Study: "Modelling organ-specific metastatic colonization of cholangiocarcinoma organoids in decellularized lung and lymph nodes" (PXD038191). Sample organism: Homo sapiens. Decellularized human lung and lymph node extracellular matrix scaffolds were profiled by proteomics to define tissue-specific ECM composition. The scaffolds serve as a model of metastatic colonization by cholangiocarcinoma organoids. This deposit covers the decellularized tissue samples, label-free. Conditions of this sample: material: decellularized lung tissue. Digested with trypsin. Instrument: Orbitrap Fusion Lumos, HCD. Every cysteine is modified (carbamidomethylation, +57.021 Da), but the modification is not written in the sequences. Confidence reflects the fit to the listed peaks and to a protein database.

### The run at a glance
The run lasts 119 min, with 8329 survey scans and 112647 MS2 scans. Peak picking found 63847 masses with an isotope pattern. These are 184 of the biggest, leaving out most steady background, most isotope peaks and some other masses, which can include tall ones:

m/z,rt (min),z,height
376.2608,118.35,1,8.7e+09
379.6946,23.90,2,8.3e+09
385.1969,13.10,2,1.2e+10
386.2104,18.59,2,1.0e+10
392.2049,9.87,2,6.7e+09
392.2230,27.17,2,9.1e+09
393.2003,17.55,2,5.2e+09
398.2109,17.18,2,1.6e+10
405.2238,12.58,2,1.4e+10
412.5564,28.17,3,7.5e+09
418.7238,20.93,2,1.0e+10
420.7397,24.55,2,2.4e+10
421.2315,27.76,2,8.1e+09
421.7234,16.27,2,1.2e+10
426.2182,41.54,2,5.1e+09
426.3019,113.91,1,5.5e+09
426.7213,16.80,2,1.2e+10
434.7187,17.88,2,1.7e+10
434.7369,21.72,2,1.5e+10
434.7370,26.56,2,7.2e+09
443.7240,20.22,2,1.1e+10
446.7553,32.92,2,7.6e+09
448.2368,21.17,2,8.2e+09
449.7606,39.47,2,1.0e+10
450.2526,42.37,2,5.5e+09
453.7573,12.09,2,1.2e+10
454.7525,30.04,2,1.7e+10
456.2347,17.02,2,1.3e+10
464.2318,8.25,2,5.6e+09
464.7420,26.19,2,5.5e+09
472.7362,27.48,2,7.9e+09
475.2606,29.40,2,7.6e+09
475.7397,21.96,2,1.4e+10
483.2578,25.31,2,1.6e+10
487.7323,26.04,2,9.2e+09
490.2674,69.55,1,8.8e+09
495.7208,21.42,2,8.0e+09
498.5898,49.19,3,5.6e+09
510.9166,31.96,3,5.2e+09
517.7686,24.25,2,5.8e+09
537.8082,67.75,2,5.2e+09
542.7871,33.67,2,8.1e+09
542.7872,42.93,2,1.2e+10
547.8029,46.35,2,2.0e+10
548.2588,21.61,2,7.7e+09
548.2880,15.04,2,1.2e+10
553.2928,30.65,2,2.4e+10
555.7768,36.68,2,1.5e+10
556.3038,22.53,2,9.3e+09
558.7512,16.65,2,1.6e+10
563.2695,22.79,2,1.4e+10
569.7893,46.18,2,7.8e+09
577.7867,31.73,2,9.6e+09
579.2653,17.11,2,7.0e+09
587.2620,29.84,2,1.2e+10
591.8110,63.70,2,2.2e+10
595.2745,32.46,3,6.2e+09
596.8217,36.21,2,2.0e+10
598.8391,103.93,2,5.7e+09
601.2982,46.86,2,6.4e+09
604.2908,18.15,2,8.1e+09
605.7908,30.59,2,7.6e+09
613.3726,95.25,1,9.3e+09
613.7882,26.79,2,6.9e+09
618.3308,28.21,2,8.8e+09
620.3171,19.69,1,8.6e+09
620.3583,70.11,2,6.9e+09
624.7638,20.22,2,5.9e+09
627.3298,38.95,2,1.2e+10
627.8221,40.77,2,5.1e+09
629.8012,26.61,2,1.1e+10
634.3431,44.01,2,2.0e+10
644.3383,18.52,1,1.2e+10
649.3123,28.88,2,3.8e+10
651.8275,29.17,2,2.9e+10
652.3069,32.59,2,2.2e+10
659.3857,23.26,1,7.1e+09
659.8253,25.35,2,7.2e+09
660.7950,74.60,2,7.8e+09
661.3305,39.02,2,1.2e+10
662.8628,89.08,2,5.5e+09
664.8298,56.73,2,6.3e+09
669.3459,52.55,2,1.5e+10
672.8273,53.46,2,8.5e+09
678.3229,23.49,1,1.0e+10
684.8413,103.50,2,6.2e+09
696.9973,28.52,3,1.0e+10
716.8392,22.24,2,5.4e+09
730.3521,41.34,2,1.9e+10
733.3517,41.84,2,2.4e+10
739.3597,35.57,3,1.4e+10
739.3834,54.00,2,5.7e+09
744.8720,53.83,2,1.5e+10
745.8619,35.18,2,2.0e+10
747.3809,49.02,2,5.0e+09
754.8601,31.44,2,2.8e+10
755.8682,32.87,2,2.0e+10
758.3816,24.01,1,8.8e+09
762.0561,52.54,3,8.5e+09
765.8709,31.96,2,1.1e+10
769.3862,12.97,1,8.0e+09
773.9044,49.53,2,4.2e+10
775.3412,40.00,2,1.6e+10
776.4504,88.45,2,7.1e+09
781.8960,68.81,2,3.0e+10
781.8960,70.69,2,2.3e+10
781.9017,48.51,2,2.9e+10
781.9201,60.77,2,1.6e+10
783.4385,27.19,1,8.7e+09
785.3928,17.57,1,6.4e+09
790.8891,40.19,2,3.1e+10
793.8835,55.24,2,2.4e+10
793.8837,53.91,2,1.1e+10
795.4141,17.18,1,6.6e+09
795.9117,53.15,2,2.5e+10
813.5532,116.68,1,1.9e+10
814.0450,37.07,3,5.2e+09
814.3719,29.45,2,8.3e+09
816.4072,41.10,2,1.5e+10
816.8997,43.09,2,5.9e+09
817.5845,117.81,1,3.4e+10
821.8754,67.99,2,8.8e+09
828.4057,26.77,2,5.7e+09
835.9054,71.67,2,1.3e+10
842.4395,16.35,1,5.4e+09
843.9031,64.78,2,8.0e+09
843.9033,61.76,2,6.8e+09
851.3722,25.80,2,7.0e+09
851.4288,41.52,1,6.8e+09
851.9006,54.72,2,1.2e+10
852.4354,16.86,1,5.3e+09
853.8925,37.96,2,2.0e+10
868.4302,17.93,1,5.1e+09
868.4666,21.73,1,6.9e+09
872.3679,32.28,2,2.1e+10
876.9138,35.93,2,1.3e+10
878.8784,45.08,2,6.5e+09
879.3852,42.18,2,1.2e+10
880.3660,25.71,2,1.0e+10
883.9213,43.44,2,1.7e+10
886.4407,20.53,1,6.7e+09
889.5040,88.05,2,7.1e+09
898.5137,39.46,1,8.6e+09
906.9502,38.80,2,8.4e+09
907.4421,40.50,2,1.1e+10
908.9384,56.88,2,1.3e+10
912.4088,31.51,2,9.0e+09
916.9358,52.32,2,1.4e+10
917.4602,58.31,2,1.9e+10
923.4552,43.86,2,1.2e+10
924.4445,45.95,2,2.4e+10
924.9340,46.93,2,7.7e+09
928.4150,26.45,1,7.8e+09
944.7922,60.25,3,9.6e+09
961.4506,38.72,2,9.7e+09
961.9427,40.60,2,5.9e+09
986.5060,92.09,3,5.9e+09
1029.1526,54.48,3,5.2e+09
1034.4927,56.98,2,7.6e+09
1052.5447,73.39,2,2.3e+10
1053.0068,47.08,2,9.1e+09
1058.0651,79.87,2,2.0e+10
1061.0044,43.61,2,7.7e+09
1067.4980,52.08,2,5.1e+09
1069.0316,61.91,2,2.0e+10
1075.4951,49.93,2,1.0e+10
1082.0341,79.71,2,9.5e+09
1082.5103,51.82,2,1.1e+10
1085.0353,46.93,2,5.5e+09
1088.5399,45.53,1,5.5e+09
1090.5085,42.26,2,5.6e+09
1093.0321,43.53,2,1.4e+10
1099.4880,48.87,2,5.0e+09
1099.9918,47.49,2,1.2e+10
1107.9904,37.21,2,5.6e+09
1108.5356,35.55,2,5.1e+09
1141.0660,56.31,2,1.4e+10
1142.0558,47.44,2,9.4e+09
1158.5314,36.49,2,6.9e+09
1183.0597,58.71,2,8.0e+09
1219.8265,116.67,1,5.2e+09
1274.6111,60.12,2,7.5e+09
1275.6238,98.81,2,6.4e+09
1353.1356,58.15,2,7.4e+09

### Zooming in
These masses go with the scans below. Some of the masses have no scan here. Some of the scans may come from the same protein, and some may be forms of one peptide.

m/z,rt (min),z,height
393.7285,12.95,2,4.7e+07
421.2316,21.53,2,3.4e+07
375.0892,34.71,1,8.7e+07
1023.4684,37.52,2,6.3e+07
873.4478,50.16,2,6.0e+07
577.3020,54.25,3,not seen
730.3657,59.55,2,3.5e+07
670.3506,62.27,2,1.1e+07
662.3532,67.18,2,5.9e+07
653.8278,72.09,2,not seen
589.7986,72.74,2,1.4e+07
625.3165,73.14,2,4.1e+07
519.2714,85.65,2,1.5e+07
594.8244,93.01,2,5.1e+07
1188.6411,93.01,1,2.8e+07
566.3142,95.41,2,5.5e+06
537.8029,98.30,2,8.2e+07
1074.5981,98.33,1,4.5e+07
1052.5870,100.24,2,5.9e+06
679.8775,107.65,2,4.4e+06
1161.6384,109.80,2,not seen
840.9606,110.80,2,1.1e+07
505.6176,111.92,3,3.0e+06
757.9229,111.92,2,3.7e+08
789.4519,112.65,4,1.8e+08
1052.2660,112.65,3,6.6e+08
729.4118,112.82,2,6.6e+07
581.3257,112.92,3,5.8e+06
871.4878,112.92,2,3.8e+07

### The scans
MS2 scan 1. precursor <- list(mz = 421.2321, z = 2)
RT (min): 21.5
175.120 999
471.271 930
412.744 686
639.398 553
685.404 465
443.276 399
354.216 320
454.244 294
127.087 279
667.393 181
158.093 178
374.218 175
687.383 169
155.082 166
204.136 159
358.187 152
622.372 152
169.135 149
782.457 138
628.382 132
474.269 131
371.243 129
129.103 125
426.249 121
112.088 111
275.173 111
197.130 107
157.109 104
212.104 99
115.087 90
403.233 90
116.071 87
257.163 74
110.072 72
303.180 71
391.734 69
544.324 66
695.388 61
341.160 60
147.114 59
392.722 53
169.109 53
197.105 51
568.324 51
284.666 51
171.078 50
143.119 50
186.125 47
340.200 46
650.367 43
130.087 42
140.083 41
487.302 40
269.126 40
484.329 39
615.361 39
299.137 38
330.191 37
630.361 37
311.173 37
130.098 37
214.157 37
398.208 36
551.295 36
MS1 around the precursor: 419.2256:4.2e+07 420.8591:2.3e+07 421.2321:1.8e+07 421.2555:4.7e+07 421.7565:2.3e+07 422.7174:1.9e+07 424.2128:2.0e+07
Peak identities: 147.114 = y1; 204.136 = y2; 275.173 = y3; 403.233 = y5; 474.269 = y6; 630.361 = y8; 687.383 = y9; 392.722 = y10++; 155.082 = b2; 212.104 = b3; 269.126 = b4; 129.103 = y1-H2O; 130.087 = y1-NH3; 186.125 = y2-H2O; 257.163 = y3-H2O; 127.087 = a2
Candidate sequences:
  GPGGVAGAAGK - 99%
From: Elastin (ELN, P15502)

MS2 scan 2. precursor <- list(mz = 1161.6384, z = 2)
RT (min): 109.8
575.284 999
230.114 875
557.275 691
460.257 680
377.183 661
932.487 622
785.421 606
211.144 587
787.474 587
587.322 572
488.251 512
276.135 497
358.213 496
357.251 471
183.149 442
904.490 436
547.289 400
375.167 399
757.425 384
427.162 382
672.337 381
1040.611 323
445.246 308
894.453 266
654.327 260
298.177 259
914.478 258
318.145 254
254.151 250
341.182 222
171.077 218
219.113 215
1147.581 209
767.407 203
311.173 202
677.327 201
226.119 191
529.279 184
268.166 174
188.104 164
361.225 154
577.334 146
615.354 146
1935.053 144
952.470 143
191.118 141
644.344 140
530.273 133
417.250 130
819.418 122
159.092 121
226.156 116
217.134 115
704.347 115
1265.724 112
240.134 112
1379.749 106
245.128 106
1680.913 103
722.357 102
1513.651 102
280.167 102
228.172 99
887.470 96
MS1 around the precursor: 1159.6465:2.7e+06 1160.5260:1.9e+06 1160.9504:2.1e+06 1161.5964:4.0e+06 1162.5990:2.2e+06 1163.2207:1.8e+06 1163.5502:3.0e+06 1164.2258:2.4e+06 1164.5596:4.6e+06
Peak identities: 357.251 = y3; 577.334 = y5; 787.474 = y7; 1040.611 = y10; 1265.724 = y12; 1680.913 = y17; 219.113 = b2; 276.135 = b3; 191.118 = a2
Candidate sequences:
  FAGIPGVGPFGGPQPGVPLGYPIK - 90%
From: Elastin (ELN, P15502)

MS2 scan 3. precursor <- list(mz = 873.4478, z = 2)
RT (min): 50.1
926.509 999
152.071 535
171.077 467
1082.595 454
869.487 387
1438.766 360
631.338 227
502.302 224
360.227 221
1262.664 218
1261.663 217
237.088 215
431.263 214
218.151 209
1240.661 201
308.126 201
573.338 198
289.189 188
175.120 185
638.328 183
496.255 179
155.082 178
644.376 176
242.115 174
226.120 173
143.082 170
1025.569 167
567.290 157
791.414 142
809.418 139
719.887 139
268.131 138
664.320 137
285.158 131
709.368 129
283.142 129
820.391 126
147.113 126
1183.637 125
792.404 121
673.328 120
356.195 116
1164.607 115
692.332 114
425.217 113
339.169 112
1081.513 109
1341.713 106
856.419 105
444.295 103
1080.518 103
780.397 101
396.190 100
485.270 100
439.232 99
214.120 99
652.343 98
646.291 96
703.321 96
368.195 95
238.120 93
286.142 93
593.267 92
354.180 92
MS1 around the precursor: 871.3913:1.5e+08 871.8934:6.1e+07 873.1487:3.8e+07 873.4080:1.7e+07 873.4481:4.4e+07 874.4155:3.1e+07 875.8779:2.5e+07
Peak identities: none made
Candidate sequences: none found

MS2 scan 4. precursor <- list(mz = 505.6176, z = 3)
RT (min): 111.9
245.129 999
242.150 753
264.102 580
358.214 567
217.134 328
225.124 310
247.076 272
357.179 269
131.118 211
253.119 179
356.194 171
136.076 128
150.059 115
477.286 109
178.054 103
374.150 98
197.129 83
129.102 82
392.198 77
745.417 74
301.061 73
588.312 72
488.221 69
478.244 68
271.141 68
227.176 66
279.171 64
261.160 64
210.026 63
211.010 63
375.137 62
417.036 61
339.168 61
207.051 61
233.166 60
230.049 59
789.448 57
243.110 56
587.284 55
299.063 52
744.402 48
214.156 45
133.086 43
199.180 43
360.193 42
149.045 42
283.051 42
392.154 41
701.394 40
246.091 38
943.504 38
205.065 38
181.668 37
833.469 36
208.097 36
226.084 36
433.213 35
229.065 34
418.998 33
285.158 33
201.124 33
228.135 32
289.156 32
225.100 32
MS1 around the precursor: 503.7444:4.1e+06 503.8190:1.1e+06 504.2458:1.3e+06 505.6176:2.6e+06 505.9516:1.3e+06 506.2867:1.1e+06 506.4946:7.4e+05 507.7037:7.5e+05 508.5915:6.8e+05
Peak identities: 271.141 = b3; 588.312 = b6; 744.402 = b8; 943.504 = b11
Candidate sequences:
  AAQFGLVGAAGLGGLGVG - 40%
From: Elastin (ELN, P15502), if the peptide is right

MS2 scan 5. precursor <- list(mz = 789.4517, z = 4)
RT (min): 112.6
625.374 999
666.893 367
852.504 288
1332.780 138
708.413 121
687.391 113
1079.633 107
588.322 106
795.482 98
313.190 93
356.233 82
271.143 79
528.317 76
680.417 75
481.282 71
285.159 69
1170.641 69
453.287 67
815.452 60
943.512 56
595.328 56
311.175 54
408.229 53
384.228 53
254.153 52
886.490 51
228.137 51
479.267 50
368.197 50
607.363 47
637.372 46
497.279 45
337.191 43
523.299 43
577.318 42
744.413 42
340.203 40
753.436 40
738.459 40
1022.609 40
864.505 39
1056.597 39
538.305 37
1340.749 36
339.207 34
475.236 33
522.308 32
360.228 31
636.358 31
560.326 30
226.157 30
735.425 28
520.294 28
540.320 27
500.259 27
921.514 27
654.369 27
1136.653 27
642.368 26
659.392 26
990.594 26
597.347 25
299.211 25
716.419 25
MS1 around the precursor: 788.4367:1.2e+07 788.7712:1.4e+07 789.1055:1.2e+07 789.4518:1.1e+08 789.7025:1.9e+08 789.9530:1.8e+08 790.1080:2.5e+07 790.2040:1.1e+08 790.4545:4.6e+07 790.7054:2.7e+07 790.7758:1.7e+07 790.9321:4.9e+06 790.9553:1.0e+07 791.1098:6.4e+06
Peak identities: 360.228 = y4; 528.317 = y6; 625.374 = y7; 313.190 = y7++; 738.459 = y8; 795.482 = y9; 852.504 = y10; 1022.609 = y12; 1079.633 = y13; 540.320 = y13++; 1332.780 = y16; 666.893 = y16++; 271.143 = b3; 475.236 = b5; 588.322 = b6; 687.391 = b7; 744.413 = b8; 815.452 = b9; 886.490 = b10; 943.512 = b11; 1056.597 = b12; 1170.641 = b14; 1340.749 = b16; 560.326 = a6; 659.392 = a7; 716.419 = a8; 228.137 = int VGA; 254.153 = int GVP; 285.159 = int GLGG; 311.175 = int GVPG; 337.191 = int PPAA; 368.197 = int PGVGG; 408.229 = int PPAAA; 479.267 = int PPAAAA; 481.282 = int PGVGGL
Candidate sequences:
  AAQFGLVGAAGLGGLGVGGLGVPGVGGLGGIPPAAAAK - 99%
From: Elastin (ELN, P15502)

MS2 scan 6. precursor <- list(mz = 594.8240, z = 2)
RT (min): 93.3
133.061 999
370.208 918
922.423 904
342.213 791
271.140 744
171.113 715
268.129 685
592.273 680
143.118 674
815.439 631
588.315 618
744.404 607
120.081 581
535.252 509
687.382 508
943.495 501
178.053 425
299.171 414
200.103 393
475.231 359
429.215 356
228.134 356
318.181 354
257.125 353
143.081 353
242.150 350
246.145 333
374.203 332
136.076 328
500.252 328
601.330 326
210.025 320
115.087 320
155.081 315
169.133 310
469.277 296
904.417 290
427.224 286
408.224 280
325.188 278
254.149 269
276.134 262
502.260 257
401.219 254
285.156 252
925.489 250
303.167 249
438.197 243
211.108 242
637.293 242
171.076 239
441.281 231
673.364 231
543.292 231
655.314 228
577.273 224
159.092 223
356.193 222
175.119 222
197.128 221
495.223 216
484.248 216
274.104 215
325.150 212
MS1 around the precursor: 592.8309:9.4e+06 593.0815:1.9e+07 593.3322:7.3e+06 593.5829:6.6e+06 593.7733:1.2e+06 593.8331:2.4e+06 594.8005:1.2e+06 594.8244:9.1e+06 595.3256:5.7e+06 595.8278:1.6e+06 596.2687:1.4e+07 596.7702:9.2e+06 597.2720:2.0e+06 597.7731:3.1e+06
Against scan 5, this peptide measures about 1966.14 Da lighter. The peaks in common include scan 5's b3, b5, b6, b7, b8, b9 and b11.
Peak identities: 133.061 = y2; 246.145 = y3; 303.167 = y4; 374.203 = y5; 502.260 = y7; 601.330 = y8; 143.081 = b2; 271.140 = b3; 475.231 = b5; 588.315 = b6; 687.382 = b7; 744.404 = b8; 815.439 = b9; 943.495 = b11; 228.134 = y3-H2O; 285.156 = y4-H2O; 925.489 = b11-H2O; 115.087 = a2; 200.103 = int GAA; 242.150 = int AGL; 257.125 = int GAAG; 299.171 = int VGAA; 318.181 = int FGL; 120.081 = imm F
Candidate sequences:
  AAQFGLVGAAGLGG - 99%
From: Elastin (ELN, P15502)

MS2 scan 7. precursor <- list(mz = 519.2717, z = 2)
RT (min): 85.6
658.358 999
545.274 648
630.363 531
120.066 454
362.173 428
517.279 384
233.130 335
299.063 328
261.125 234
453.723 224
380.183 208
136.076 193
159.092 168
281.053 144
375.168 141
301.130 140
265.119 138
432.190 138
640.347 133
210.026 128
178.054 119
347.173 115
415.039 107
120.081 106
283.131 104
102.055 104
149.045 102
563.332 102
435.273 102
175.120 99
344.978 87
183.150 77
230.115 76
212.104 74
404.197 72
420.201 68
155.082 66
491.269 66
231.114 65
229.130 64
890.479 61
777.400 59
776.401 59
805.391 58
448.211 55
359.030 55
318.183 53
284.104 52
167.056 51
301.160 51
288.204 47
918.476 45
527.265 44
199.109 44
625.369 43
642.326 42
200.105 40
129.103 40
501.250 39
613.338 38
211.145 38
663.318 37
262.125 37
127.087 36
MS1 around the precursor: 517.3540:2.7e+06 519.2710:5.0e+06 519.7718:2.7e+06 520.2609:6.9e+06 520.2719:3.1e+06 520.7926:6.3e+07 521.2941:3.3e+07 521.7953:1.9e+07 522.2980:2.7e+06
Peak identities: 120.066 = y1; 283.131 = y2; 380.183 = y3; 211.145 = b2; 545.274 = b6; 658.358 = b7; 918.476 = b9; 102.055 = y1-H2O; 265.119 = y2-H2O; 362.173 = y3-H2O; 527.265 = b6-H2O; 640.347 = b7-H2O; 183.150 = a2; 517.279 = a6; 630.363 = a7; 890.479 = a9; 127.087 = int PG-CO; 155.082 = int PG; 212.104 = int PGG; 233.130 = int PY-CO; 261.125 = int PY; 375.168 = int PGGY; 432.190 = int PGGYG; 136.076 = imm Y
Candidate sequences:
  LPGGYGLPYT - 99%
From: Elastin (ELN, P15502)

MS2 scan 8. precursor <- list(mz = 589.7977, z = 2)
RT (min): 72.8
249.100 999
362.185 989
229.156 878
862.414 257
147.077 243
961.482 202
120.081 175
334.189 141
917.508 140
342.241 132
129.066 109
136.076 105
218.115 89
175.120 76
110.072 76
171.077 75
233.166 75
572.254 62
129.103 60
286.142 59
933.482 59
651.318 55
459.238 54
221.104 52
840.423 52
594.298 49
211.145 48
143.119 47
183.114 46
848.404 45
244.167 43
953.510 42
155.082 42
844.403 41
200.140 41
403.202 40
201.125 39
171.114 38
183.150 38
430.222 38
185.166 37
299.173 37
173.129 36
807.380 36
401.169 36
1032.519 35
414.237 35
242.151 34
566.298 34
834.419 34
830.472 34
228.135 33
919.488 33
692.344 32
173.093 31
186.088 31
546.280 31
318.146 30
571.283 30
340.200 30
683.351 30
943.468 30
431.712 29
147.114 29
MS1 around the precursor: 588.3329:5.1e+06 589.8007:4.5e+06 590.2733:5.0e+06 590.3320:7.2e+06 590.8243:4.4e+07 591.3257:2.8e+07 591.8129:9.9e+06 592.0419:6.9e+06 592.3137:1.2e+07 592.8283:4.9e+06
Peak identities: 147.077 = y2; 218.115 = y3; 211.145 = b2; 594.298 = b5; 651.318 = b6; 862.414 = b9; 961.482 = b10; 1032.519 = b11; 129.066 = y2-H2O; 299.173 = y4-H2O; 844.403 = b9-H2O; 943.468 = b10-H2O; 183.150 = a2; 566.298 = a5; 834.419 = a9; 933.482 = a10; 136.076 = imm Y
Candidate sequences:
  LPYGYGPGGVAGA - 99%
From: Elastin (ELN, P15502)

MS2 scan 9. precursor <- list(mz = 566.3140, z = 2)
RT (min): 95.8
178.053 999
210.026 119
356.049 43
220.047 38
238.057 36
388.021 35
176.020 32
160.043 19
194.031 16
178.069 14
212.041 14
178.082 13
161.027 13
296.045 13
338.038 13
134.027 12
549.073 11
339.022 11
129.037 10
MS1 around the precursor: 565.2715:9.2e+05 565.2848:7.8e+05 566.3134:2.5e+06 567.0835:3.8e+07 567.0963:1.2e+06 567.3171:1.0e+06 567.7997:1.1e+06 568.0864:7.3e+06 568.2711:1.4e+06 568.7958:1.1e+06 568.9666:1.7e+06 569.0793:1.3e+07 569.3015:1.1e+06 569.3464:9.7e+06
Peak identities: none made
Candidate sequences:
  AAQFGLVGAAGLG - 40%
From: Elastin (ELN, P15502), if the peptide is right

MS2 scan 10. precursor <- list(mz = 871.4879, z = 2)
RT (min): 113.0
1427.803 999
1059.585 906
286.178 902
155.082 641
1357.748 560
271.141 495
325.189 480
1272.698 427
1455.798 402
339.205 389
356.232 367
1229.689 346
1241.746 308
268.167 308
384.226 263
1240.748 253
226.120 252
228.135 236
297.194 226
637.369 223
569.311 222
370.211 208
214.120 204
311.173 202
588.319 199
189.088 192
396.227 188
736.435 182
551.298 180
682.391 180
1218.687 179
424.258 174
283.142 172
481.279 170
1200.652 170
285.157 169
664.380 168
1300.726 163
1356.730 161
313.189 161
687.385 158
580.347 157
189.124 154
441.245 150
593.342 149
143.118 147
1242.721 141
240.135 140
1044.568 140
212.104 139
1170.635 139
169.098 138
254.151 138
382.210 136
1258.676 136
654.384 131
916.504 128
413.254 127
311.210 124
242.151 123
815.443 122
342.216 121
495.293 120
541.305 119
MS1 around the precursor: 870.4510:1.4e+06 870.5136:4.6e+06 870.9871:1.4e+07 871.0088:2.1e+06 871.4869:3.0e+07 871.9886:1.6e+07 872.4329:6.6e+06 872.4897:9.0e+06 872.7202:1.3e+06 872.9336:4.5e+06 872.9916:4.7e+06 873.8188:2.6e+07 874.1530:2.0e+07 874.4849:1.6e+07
Compared with scan 6, the neutral mass is about 553.33 Da heavier. Shared peaks include scan 6's b3, b6, b7 and b9.
Peak identities: 189.124 = y2; 271.141 = b3; 588.319 = b6; 687.385 = b7; 815.443 = b9; 1170.635 = b14; 228.135 = y3-H2O; 285.157 = y4-H2O
Candidate sequences:
  AAQFGLVGAAGLGGLGVGGLG - 85%
From: Elastin (ELN, P15502)

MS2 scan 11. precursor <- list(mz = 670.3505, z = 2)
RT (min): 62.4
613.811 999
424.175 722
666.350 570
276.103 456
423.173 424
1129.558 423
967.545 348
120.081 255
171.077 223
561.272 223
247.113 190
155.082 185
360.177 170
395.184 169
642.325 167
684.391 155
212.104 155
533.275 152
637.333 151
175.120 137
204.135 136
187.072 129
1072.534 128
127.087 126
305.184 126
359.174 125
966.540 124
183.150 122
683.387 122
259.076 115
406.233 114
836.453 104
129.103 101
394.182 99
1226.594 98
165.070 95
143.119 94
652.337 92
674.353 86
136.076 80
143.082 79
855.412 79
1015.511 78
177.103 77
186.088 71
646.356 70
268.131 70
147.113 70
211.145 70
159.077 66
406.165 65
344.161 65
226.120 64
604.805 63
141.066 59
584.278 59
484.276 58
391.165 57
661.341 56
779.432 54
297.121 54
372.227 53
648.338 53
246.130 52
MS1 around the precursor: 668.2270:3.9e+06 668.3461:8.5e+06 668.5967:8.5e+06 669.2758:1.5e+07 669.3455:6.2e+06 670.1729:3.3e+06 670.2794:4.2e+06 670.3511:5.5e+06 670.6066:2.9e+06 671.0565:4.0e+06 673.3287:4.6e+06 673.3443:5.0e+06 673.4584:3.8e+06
Peak identities: none made
Candidate sequences: no confident match

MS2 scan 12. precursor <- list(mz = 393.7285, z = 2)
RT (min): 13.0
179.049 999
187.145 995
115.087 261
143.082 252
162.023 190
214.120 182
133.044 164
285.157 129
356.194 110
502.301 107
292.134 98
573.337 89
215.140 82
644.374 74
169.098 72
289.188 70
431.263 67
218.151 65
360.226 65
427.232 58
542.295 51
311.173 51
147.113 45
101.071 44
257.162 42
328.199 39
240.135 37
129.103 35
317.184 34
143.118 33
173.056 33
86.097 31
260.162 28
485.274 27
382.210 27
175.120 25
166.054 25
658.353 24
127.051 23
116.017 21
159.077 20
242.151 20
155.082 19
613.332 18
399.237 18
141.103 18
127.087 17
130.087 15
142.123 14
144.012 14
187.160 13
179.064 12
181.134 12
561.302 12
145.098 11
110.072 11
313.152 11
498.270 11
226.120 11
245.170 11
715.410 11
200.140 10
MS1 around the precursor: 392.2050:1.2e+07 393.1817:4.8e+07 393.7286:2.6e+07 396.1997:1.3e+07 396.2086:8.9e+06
Peak identities: 147.113 = y1; 218.151 = y2; 289.188 = y3; 360.226 = y4; 431.263 = y5; 502.301 = y6; 573.337 = y7; 644.374 = y8; 715.410 = y9; 143.082 = b2; 214.120 = b3; 285.157 = b4; 356.194 = b5; 427.232 = b6; 498.270 = b7; 129.103 = y1-H2O; 130.087 = y1-NH3; 200.140 = y2-H2O; 485.274 = y6-NH3; 115.087 = a2; 257.162 = a4; 328.199 = a5; 399.237 = a6
Candidate sequences:
  AAAAAAAAAK - 99%
From: Elastin (ELN, P15502) (or a close relative)

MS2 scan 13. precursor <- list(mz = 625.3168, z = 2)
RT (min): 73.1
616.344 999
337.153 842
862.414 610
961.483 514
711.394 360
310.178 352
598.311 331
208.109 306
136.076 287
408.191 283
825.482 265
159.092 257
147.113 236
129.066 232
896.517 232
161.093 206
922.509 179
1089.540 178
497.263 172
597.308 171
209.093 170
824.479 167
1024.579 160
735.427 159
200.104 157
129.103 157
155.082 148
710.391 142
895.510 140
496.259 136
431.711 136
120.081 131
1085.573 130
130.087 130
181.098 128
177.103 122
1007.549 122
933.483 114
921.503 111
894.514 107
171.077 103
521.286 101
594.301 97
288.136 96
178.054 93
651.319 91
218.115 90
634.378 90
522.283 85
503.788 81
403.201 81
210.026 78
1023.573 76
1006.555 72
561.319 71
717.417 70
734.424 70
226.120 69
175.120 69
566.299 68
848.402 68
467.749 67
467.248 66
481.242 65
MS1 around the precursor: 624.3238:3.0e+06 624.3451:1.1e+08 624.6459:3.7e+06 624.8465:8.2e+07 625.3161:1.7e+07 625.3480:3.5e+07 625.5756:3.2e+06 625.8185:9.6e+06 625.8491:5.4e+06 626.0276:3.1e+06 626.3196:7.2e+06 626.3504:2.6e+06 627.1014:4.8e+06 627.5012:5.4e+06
Relative to scan 8, this peptide measures about 71.04 Da heavier. Recurring here: that scan's b5, b6, b9 and b10. Moved by the same mass: that scan's y2 to 218.115 (y3 here).
Peak identities: 161.093 = y2; 218.115 = y3; 594.301 = b5; 651.319 = b6; 862.414 = b9; 961.483 = b10; 1089.540 = b12; 200.104 = y3-H2O; 566.299 = a5; 933.483 = a10; 136.076 = imm Y
Candidate sequences:
  LPYGYGPGGVAGAA - 90%
From: Elastin (ELN, P15502)

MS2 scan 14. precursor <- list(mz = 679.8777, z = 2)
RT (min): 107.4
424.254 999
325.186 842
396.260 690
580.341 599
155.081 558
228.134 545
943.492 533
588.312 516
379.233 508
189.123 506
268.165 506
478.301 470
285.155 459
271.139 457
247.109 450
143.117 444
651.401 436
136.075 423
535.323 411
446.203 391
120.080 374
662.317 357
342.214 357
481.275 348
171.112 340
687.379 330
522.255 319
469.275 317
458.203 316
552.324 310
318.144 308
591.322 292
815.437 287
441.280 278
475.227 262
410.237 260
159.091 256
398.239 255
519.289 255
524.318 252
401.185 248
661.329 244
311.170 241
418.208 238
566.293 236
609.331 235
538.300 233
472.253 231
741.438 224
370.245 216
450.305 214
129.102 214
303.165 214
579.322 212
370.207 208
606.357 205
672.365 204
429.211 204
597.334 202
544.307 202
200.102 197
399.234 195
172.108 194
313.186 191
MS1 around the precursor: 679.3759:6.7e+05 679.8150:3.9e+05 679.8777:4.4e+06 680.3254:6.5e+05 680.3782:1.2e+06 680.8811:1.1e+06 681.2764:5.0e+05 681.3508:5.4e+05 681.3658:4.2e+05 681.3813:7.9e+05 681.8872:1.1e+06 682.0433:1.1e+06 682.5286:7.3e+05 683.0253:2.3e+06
Compared with scan 6, this peptide measures about 170.11 Da heavier. Shared peaks include scan 6's b3, b5, b6, b7, b9 and b11. Shifted by that mass: scan 6's y2 to 303.165 (y4 here), y5 to 544.307 (y7 here), y7 to 672.365 (y9 here).
Peak identities: 189.123 = y2; 303.165 = y4; 544.307 = y7; 672.365 = y9; 271.139 = b3; 418.208 = b4; 475.227 = b5; 588.312 = b6; 687.379 = b7; 815.437 = b9; 943.492 = b11; 171.112 = y2-H2O; 228.134 = y3-H2O; 285.155 = y4-H2O; 401.185 = b4-NH3; 458.203 = b5-NH3; 200.102 = int GAA; 313.186 = int AAGL; 120.080 = imm F
Candidate sequences:
  AAQFGLVGAAGLGGLG - 99%
From: Elastin (ELN, P15502)

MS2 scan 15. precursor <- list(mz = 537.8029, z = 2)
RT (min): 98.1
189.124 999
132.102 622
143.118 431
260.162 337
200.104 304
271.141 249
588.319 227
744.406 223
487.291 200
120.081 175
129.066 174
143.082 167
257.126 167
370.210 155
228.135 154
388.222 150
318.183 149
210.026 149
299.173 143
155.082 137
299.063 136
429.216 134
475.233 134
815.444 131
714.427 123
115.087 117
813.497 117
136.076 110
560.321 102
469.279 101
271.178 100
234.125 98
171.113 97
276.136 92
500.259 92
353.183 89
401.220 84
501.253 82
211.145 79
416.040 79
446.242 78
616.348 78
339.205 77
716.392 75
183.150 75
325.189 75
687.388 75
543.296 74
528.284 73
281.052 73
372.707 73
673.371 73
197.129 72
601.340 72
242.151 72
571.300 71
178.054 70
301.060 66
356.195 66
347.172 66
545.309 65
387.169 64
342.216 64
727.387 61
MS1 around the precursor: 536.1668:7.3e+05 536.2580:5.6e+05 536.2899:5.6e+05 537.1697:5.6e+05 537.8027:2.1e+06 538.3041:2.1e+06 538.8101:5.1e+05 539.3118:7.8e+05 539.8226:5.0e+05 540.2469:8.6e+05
Against scan 6, the neutral mass is about 114.04 Da lighter. Shared peaks include scan 6's b2, b3, b5, b6, b7, b8 and b9. Shifted by that mass: scan 6's y3 to 132.102 (y1 here), y4 to 189.124 (y2 here), y5 to 260.162 (y3 here), y7 to 388.222 (y5 here), y8 to 487.291 (y6 here).
Peak identities: 132.102 = y1; 189.124 = y2; 260.162 = y3; 388.222 = y5; 487.291 = y6; 143.082 = b2; 271.141 = b3; 475.233 = b5; 588.319 = b6; 687.388 = b7; 744.406 = b8; 815.444 = b9; 171.113 = y2-H2O; 242.151 = y3-H2O; 727.387 = b8-NH3; 115.087 = a2; 560.321 = a6; 129.066 = int GA; 200.104 = int AQ; 228.135 = int VGA; 257.126 = int GAAG; 276.136 = int QF; 299.173 = int VGAA; 318.183 = int FGL; 347.172 = int AQF; 446.242 = int QFGL; 120.081 = imm F
Candidate sequences:
  AAQFGLVGAAGL - 99%
From: Elastin (ELN, P15502)

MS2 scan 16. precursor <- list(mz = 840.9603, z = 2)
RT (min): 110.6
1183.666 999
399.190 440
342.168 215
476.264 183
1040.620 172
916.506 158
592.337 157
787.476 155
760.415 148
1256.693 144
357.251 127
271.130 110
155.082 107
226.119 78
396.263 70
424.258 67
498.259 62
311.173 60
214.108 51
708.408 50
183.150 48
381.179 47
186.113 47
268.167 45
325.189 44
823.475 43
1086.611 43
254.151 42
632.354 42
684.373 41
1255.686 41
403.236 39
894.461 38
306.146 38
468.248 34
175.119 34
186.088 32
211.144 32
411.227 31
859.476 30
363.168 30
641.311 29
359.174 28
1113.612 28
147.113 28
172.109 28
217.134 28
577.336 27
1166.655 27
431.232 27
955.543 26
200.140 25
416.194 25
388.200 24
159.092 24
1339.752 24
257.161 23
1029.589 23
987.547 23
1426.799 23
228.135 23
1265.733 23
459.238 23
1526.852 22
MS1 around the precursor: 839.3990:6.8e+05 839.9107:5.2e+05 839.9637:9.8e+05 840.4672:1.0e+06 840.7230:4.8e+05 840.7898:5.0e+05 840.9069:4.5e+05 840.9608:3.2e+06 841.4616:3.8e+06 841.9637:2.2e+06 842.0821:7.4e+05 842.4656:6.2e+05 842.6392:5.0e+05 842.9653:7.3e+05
Against scan 2, the neutral mass is about 641.36 Da lighter. Shared peaks include scan 2's y3, y5, y7, y10 and y12.
Peak identities: 147.113 = y1; 357.251 = y3; 577.336 = y5; 787.476 = y7; 1040.620 = y10; 1265.733 = y12; 1526.852 = y15; 155.082 = b2; 359.174 = b4; 416.194 = b5; 641.311 = b7; 894.461 = b10; 388.200 = a5
Candidate sequences:
  GPFGGPQPGVPLGYPIK - 99%
From: Elastin (ELN, P15502)

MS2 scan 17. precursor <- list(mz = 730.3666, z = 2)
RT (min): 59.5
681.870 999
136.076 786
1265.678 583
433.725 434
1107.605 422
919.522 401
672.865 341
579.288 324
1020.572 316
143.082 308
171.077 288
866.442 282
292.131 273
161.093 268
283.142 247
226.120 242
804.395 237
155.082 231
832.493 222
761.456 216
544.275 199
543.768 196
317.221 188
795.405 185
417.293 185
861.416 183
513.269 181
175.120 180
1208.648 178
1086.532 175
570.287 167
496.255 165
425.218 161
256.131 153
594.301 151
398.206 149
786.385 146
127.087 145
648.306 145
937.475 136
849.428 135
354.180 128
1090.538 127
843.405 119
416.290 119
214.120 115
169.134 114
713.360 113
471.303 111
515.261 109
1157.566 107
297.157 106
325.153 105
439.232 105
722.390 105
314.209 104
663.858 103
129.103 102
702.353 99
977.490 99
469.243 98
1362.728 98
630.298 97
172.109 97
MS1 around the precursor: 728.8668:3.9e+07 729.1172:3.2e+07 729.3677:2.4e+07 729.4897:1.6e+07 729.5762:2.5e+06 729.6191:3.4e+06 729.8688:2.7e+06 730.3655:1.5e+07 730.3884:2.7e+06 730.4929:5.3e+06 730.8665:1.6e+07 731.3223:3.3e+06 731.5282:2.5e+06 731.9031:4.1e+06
Peak identities: 161.093 = y2; 292.131 = b3; 648.306 = b7; 804.395 = b9; 861.416 = b10; 1086.532 = b12; 1157.566 = b13; 143.082 = y2-H2O; 214.120 = y3-H2O; 795.405 = y10-NH3; 630.298 = b7-H2O; 786.385 = b9-H2O; 843.405 = b10-H2O; 256.131 = int PTG; 283.142 = int GPQ; 297.157 = int PQA; 354.180 = int GPQA; 439.232 = int PQAAA; 513.269 = int PTGTGV; 136.076 = imm Y
Candidate sequences:
  AGYPTGTGVGPQAAAAA - 90%
From: Elastin (ELN, P15502)

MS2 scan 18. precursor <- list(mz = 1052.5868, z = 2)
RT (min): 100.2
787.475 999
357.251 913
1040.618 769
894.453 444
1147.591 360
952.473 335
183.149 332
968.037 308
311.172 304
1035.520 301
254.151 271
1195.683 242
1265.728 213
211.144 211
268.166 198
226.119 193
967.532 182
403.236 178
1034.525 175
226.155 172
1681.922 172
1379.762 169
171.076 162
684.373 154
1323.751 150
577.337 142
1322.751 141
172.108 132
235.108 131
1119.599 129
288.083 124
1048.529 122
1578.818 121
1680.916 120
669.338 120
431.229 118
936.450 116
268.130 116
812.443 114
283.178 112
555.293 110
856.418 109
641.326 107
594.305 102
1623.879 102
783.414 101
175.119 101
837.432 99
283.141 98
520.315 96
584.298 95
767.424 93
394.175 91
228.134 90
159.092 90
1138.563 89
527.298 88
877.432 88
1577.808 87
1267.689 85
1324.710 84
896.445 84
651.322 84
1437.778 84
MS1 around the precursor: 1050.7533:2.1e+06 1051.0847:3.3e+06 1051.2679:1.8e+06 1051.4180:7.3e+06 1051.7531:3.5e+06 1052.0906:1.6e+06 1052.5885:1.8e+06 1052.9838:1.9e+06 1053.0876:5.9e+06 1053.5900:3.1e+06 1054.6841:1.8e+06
Compared with scan 2, this peptide measures about 218.10 Da lighter. Shared peaks include that scan's y3, y5, y7, y10, y12 and y17.
Peak identities: 357.251 = y3; 520.315 = y4; 577.337 = y5; 787.475 = y7; 1040.618 = y10; 1265.728 = y12; 1322.751 = y13; 1379.762 = y14; 812.443 = y16++; 1680.916 = y17; 967.532 = y20++; 268.166 = b3; 254.151 = int PGV; 283.141 = int GPQ; 311.172 = int PGVG; 431.229 = int PLGY; 555.293 = int PGVGPF; 968.037 = y20++ iso1; 1323.751 = y13 iso1; 1681.922 = y17 iso1
Candidate sequences:
  GIPGVGPFGGPQPGVPLGYPIK - 99%
From: Elastin (ELN, P15502)

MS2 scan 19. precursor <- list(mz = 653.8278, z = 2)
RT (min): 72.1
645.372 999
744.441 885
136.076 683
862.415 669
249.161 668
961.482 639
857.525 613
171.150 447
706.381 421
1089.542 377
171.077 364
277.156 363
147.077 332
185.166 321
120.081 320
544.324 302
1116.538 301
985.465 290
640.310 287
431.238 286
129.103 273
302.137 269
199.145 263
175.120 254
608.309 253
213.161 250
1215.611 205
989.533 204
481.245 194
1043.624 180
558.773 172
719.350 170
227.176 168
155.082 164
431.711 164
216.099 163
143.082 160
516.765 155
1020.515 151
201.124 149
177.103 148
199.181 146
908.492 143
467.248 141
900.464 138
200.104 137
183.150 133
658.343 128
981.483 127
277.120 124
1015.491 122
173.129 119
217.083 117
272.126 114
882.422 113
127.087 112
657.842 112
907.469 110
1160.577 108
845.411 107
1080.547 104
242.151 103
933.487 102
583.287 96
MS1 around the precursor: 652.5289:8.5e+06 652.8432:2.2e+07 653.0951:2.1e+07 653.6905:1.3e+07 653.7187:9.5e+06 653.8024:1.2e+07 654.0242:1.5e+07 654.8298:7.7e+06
Relative to scan 13, the neutral mass is about 57.02 Da heavier. The peaks in common include scan 13's b9, b10 and b12.
Peak identities: 147.077 = y2; 862.415 = b9; 961.482 = b10; 1089.542 = b12; 1160.577 = b13; 200.104 = y3-H2O; 183.150 = a2; 933.487 = a10; 136.076 = imm Y
Candidate sequences:
  LPYGYGPGGVAGAAG - 80%
From: Elastin (ELN, P15502), if the peptide is right

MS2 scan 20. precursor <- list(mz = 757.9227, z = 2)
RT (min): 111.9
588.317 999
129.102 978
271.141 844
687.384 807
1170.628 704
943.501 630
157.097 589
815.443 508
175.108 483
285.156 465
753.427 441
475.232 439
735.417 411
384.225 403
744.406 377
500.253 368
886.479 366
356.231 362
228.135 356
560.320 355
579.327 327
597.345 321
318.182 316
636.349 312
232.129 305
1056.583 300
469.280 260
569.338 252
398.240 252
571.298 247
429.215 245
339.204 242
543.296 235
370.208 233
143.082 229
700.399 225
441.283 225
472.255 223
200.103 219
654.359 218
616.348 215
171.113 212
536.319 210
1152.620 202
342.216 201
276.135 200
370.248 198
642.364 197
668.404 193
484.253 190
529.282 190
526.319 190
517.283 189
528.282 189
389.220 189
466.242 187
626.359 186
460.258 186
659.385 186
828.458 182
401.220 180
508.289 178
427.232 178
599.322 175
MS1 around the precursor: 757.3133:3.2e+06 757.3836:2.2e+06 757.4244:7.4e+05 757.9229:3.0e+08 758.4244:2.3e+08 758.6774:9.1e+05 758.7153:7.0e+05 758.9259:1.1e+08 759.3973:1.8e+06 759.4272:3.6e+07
Relative to scan 14, the neutral mass is about 156.09 Da heavier. Recurring here: that scan's b3, b5, b6, b7, b9 and b11. Shifted by that mass: scan 14's y7 to 700.399 (y9 here), y9 to 828.458 (y11 here).
Peak identities: 175.108 = y2; 232.129 = y3; 700.399 = y9; 828.458 = y11; 143.082 = b2; 271.141 = b3; 475.232 = b5; 588.317 = b6; 687.384 = b7; 744.406 = b8; 815.443 = b9; 886.479 = b10; 943.501 = b11; 1056.583 = b12; 1170.628 = b14; 157.097 = y2-H2O; 1152.620 = b14-H2O; 560.320 = a6; 659.385 = a7; 200.103 = int GAA; 228.135 = int VGA; 285.156 = int GLGG; 318.182 = int FGL
Candidate sequences:
  AAQFGLVGAAGLGGLGVG - 99%
From: Elastin (ELN, P15502)

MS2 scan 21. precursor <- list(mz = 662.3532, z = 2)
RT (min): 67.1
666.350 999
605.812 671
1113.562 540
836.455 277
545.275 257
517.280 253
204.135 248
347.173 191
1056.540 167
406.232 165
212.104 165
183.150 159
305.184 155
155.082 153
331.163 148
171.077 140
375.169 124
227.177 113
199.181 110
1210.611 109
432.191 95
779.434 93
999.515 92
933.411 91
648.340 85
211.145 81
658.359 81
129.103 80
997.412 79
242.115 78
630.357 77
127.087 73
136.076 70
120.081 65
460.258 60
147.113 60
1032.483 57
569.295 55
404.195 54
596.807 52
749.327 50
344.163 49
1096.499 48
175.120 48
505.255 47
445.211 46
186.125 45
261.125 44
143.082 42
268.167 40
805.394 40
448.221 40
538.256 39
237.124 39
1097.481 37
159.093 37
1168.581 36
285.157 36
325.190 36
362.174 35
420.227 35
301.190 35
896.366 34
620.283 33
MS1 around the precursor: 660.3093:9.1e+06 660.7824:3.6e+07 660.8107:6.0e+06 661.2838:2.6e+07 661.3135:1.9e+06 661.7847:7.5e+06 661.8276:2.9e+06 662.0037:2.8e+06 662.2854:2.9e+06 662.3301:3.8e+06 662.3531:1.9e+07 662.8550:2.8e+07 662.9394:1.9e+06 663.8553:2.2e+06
Against scan 7, the neutral mass is about 286.16 Da heavier. Recurring here: scan 7's b2, b6 and b7. Moved by the same mass: scan 7's y1 to 406.232 (y4 here), y2 to 569.295 (y5 here), y3 to 666.350 (y6 here).
Peak identities: 147.113 = y1; 204.135 = y2; 305.184 = y3; 406.232 = y4; 569.295 = y5; 666.350 = y6; 779.434 = y7; 836.455 = y8; 999.515 = y9; 1056.540 = y10; 1113.562 = y11; 1210.611 = y12; 605.812 = y12++; 211.145 = b2; 268.167 = b3; 325.190 = b4; 545.275 = b6; 658.359 = b7; 129.103 = y1-H2O; 186.125 = y2-H2O; 648.340 = y6-H2O; 596.807 = y12-H2O++; 183.150 = a2; 517.280 = a6; 127.087 = int PG-CO; 155.082 = int PG; 212.104 = int PGG; 261.125 = int PY; 344.163 = int PYT-H2O; 362.174 = int PYT; 375.169 = int PGGY; 432.191 = int PGGYG; 136.076 = imm Y
Candidate sequences:
  LPGGYGLPYTTGK - 99%
From: Elastin (ELN, P15502)

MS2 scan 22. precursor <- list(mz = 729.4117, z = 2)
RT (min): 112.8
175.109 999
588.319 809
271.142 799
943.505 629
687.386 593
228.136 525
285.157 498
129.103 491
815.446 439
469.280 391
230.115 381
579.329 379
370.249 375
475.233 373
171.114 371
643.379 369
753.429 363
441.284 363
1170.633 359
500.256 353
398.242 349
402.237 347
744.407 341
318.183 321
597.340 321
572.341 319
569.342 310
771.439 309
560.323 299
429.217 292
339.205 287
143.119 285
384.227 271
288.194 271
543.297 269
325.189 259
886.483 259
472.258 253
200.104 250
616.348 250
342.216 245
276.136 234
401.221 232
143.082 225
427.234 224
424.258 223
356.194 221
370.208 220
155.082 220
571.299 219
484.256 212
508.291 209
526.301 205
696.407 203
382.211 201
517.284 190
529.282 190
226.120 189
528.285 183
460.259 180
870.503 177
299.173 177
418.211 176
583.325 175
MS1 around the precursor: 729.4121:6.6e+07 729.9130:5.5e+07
Relative to scan 20, this peptide measures about 57.02 Da lighter. The peaks in common include scan 20's b5, b6, b7, b8, b9, b10, b11 and b14. Shifted by that mass: scan 20's y3 to 175.109 (y2 here), y9 to 643.379 (y8 here), y11 to 771.439 (y10 here).
Peak identities: 175.109 = y2; 288.194 = y3; 402.237 = y5; 572.341 = y7; 643.379 = y8; 771.439 = y10; 870.503 = y11; 143.082 = b2; 271.142 = b3; 418.211 = b4; 475.233 = b5; 588.319 = b6; 687.386 = b7; 744.407 = b8; 815.446 = b9; 886.483 = b10; 943.505 = b11; 1170.633 = b14; 560.323 = a6; 200.104 = int GAA; 228.136 = int VGA; 285.157 = int GLGG; 299.173 = int VGAA; 318.183 = int FGL
Candidate sequences:
  AAQFGLVGAAGLGGLGV - 99%
From: Elastin (ELN, P15502)

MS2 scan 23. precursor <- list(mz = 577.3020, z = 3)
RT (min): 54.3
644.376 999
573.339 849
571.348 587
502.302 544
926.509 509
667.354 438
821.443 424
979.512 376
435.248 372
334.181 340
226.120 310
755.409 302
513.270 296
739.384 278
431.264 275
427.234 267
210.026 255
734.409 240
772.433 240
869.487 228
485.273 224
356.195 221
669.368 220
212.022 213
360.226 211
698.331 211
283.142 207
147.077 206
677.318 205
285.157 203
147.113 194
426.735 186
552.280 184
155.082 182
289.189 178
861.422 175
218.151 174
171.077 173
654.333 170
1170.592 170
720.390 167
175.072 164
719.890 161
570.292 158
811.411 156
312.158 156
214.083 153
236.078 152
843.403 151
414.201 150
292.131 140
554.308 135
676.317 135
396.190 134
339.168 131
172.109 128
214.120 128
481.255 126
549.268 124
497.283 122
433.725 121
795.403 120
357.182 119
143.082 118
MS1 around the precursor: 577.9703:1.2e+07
Compared with scan 17, the neutral mass is about 270.17 Da heavier. Recurring here: that scan's b3 and b10. Shifted by that mass: that scan's y2 to 431.264 (y5 here).
Peak identities: 147.113 = y1; 218.151 = y2; 289.189 = y3; 360.226 = y4; 431.264 = y5; 502.302 = y6; 573.339 = y7; 644.376 = y8; 772.433 = y9; 869.487 = y10; 435.248 = y10++; 926.509 = y11; 719.890 = y17++; 292.131 = b3; 861.422 = b10; 485.273 = y6-NH3; 755.409 = y9-NH3; 426.735 = y10-NH3++; 843.403 = b10-H2O; 214.120 = int GVG; 283.142 = int GPQ; 285.157 = int AAAA; 414.201 = int PTGTG; 513.270 = int PTGTGV; 720.390 = y17++ iso1
Candidate sequences:
  AGYPTGTGVGPQAAAAAAAK - 99%
From: Elastin (ELN, P15502)

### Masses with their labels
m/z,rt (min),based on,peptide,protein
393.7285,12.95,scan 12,AAAAAAAAAK,ELN (or a close relative)
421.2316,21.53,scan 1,GPGGVAGAAGK,ELN
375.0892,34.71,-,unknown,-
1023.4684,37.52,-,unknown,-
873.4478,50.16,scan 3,unknown,-
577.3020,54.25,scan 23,AGYPTGTGVGPQAAAAAAAK,ELN
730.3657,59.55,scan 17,AGYPTGTGVGPQAAAAA,ELN
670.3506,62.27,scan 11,unknown,-
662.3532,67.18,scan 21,LPGGYGLPYTTGK,ELN
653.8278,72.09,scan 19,LPYGYGPGGVAGAAG (uncertain),"ELN, if the peptide is right"
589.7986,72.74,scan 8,LPYGYGPGGVAGA,ELN
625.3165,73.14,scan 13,LPYGYGPGGVAGAA,ELN
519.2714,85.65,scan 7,LPGGYGLPYT,ELN
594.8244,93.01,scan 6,AAQFGLVGAAGLGG,ELN
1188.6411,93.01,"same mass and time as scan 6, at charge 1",AAQFGLVGAAGLGG,ELN
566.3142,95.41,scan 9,AAQFGLVGAAGLG (only a guess),"ELN, if the peptide is right"
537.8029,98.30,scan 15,AAQFGLVGAAGL,ELN
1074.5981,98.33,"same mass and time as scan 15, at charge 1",AAQFGLVGAAGL,ELN
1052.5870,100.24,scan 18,GIPGVGPFGGPQPGVPLGYPIK,ELN
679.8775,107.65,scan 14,AAQFGLVGAAGLGGLG,ELN
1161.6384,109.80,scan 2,FAGIPGVGPFGGPQPGVPLGYPIK,ELN
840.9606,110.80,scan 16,GPFGGPQPGVPLGYPIK,ELN
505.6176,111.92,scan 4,AAQFGLVGAAGLGGLGVG (only a guess),"ELN, if the peptide is right"
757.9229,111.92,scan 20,AAQFGLVGAAGLGGLGVG,ELN
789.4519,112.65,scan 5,AAQFGLVGAAGLGGLGVGGLGVPGVGGLGGIPPAAAAK,ELN
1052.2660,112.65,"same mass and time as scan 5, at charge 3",AAQFGLVGAAGLGGLGVGGLGVPGVGGLGGIPPAAAAK,ELN
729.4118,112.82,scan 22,AAQFGLVGAAGLGGLGV,ELN
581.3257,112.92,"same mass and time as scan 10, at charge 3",AAQFGLVGAAGLGGLGVGGLG,ELN
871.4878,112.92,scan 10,AAQFGLVGAAGLGGLGVGGLG,ELN

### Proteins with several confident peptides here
- Scans 1, 2, 5, 6, 7, 8, 10, 12, 13, 14, 15, 16, 17, 18, 20, 21, 22 and 23: 18 peptides of Elastin (ELN, P15502). These scans cover residues 186-209, 213-261, 303-312 and 698-735 of its 786 residues. 1 of the peptides could also come from a close relative. Scans 4, 9 and 19 may belong here too.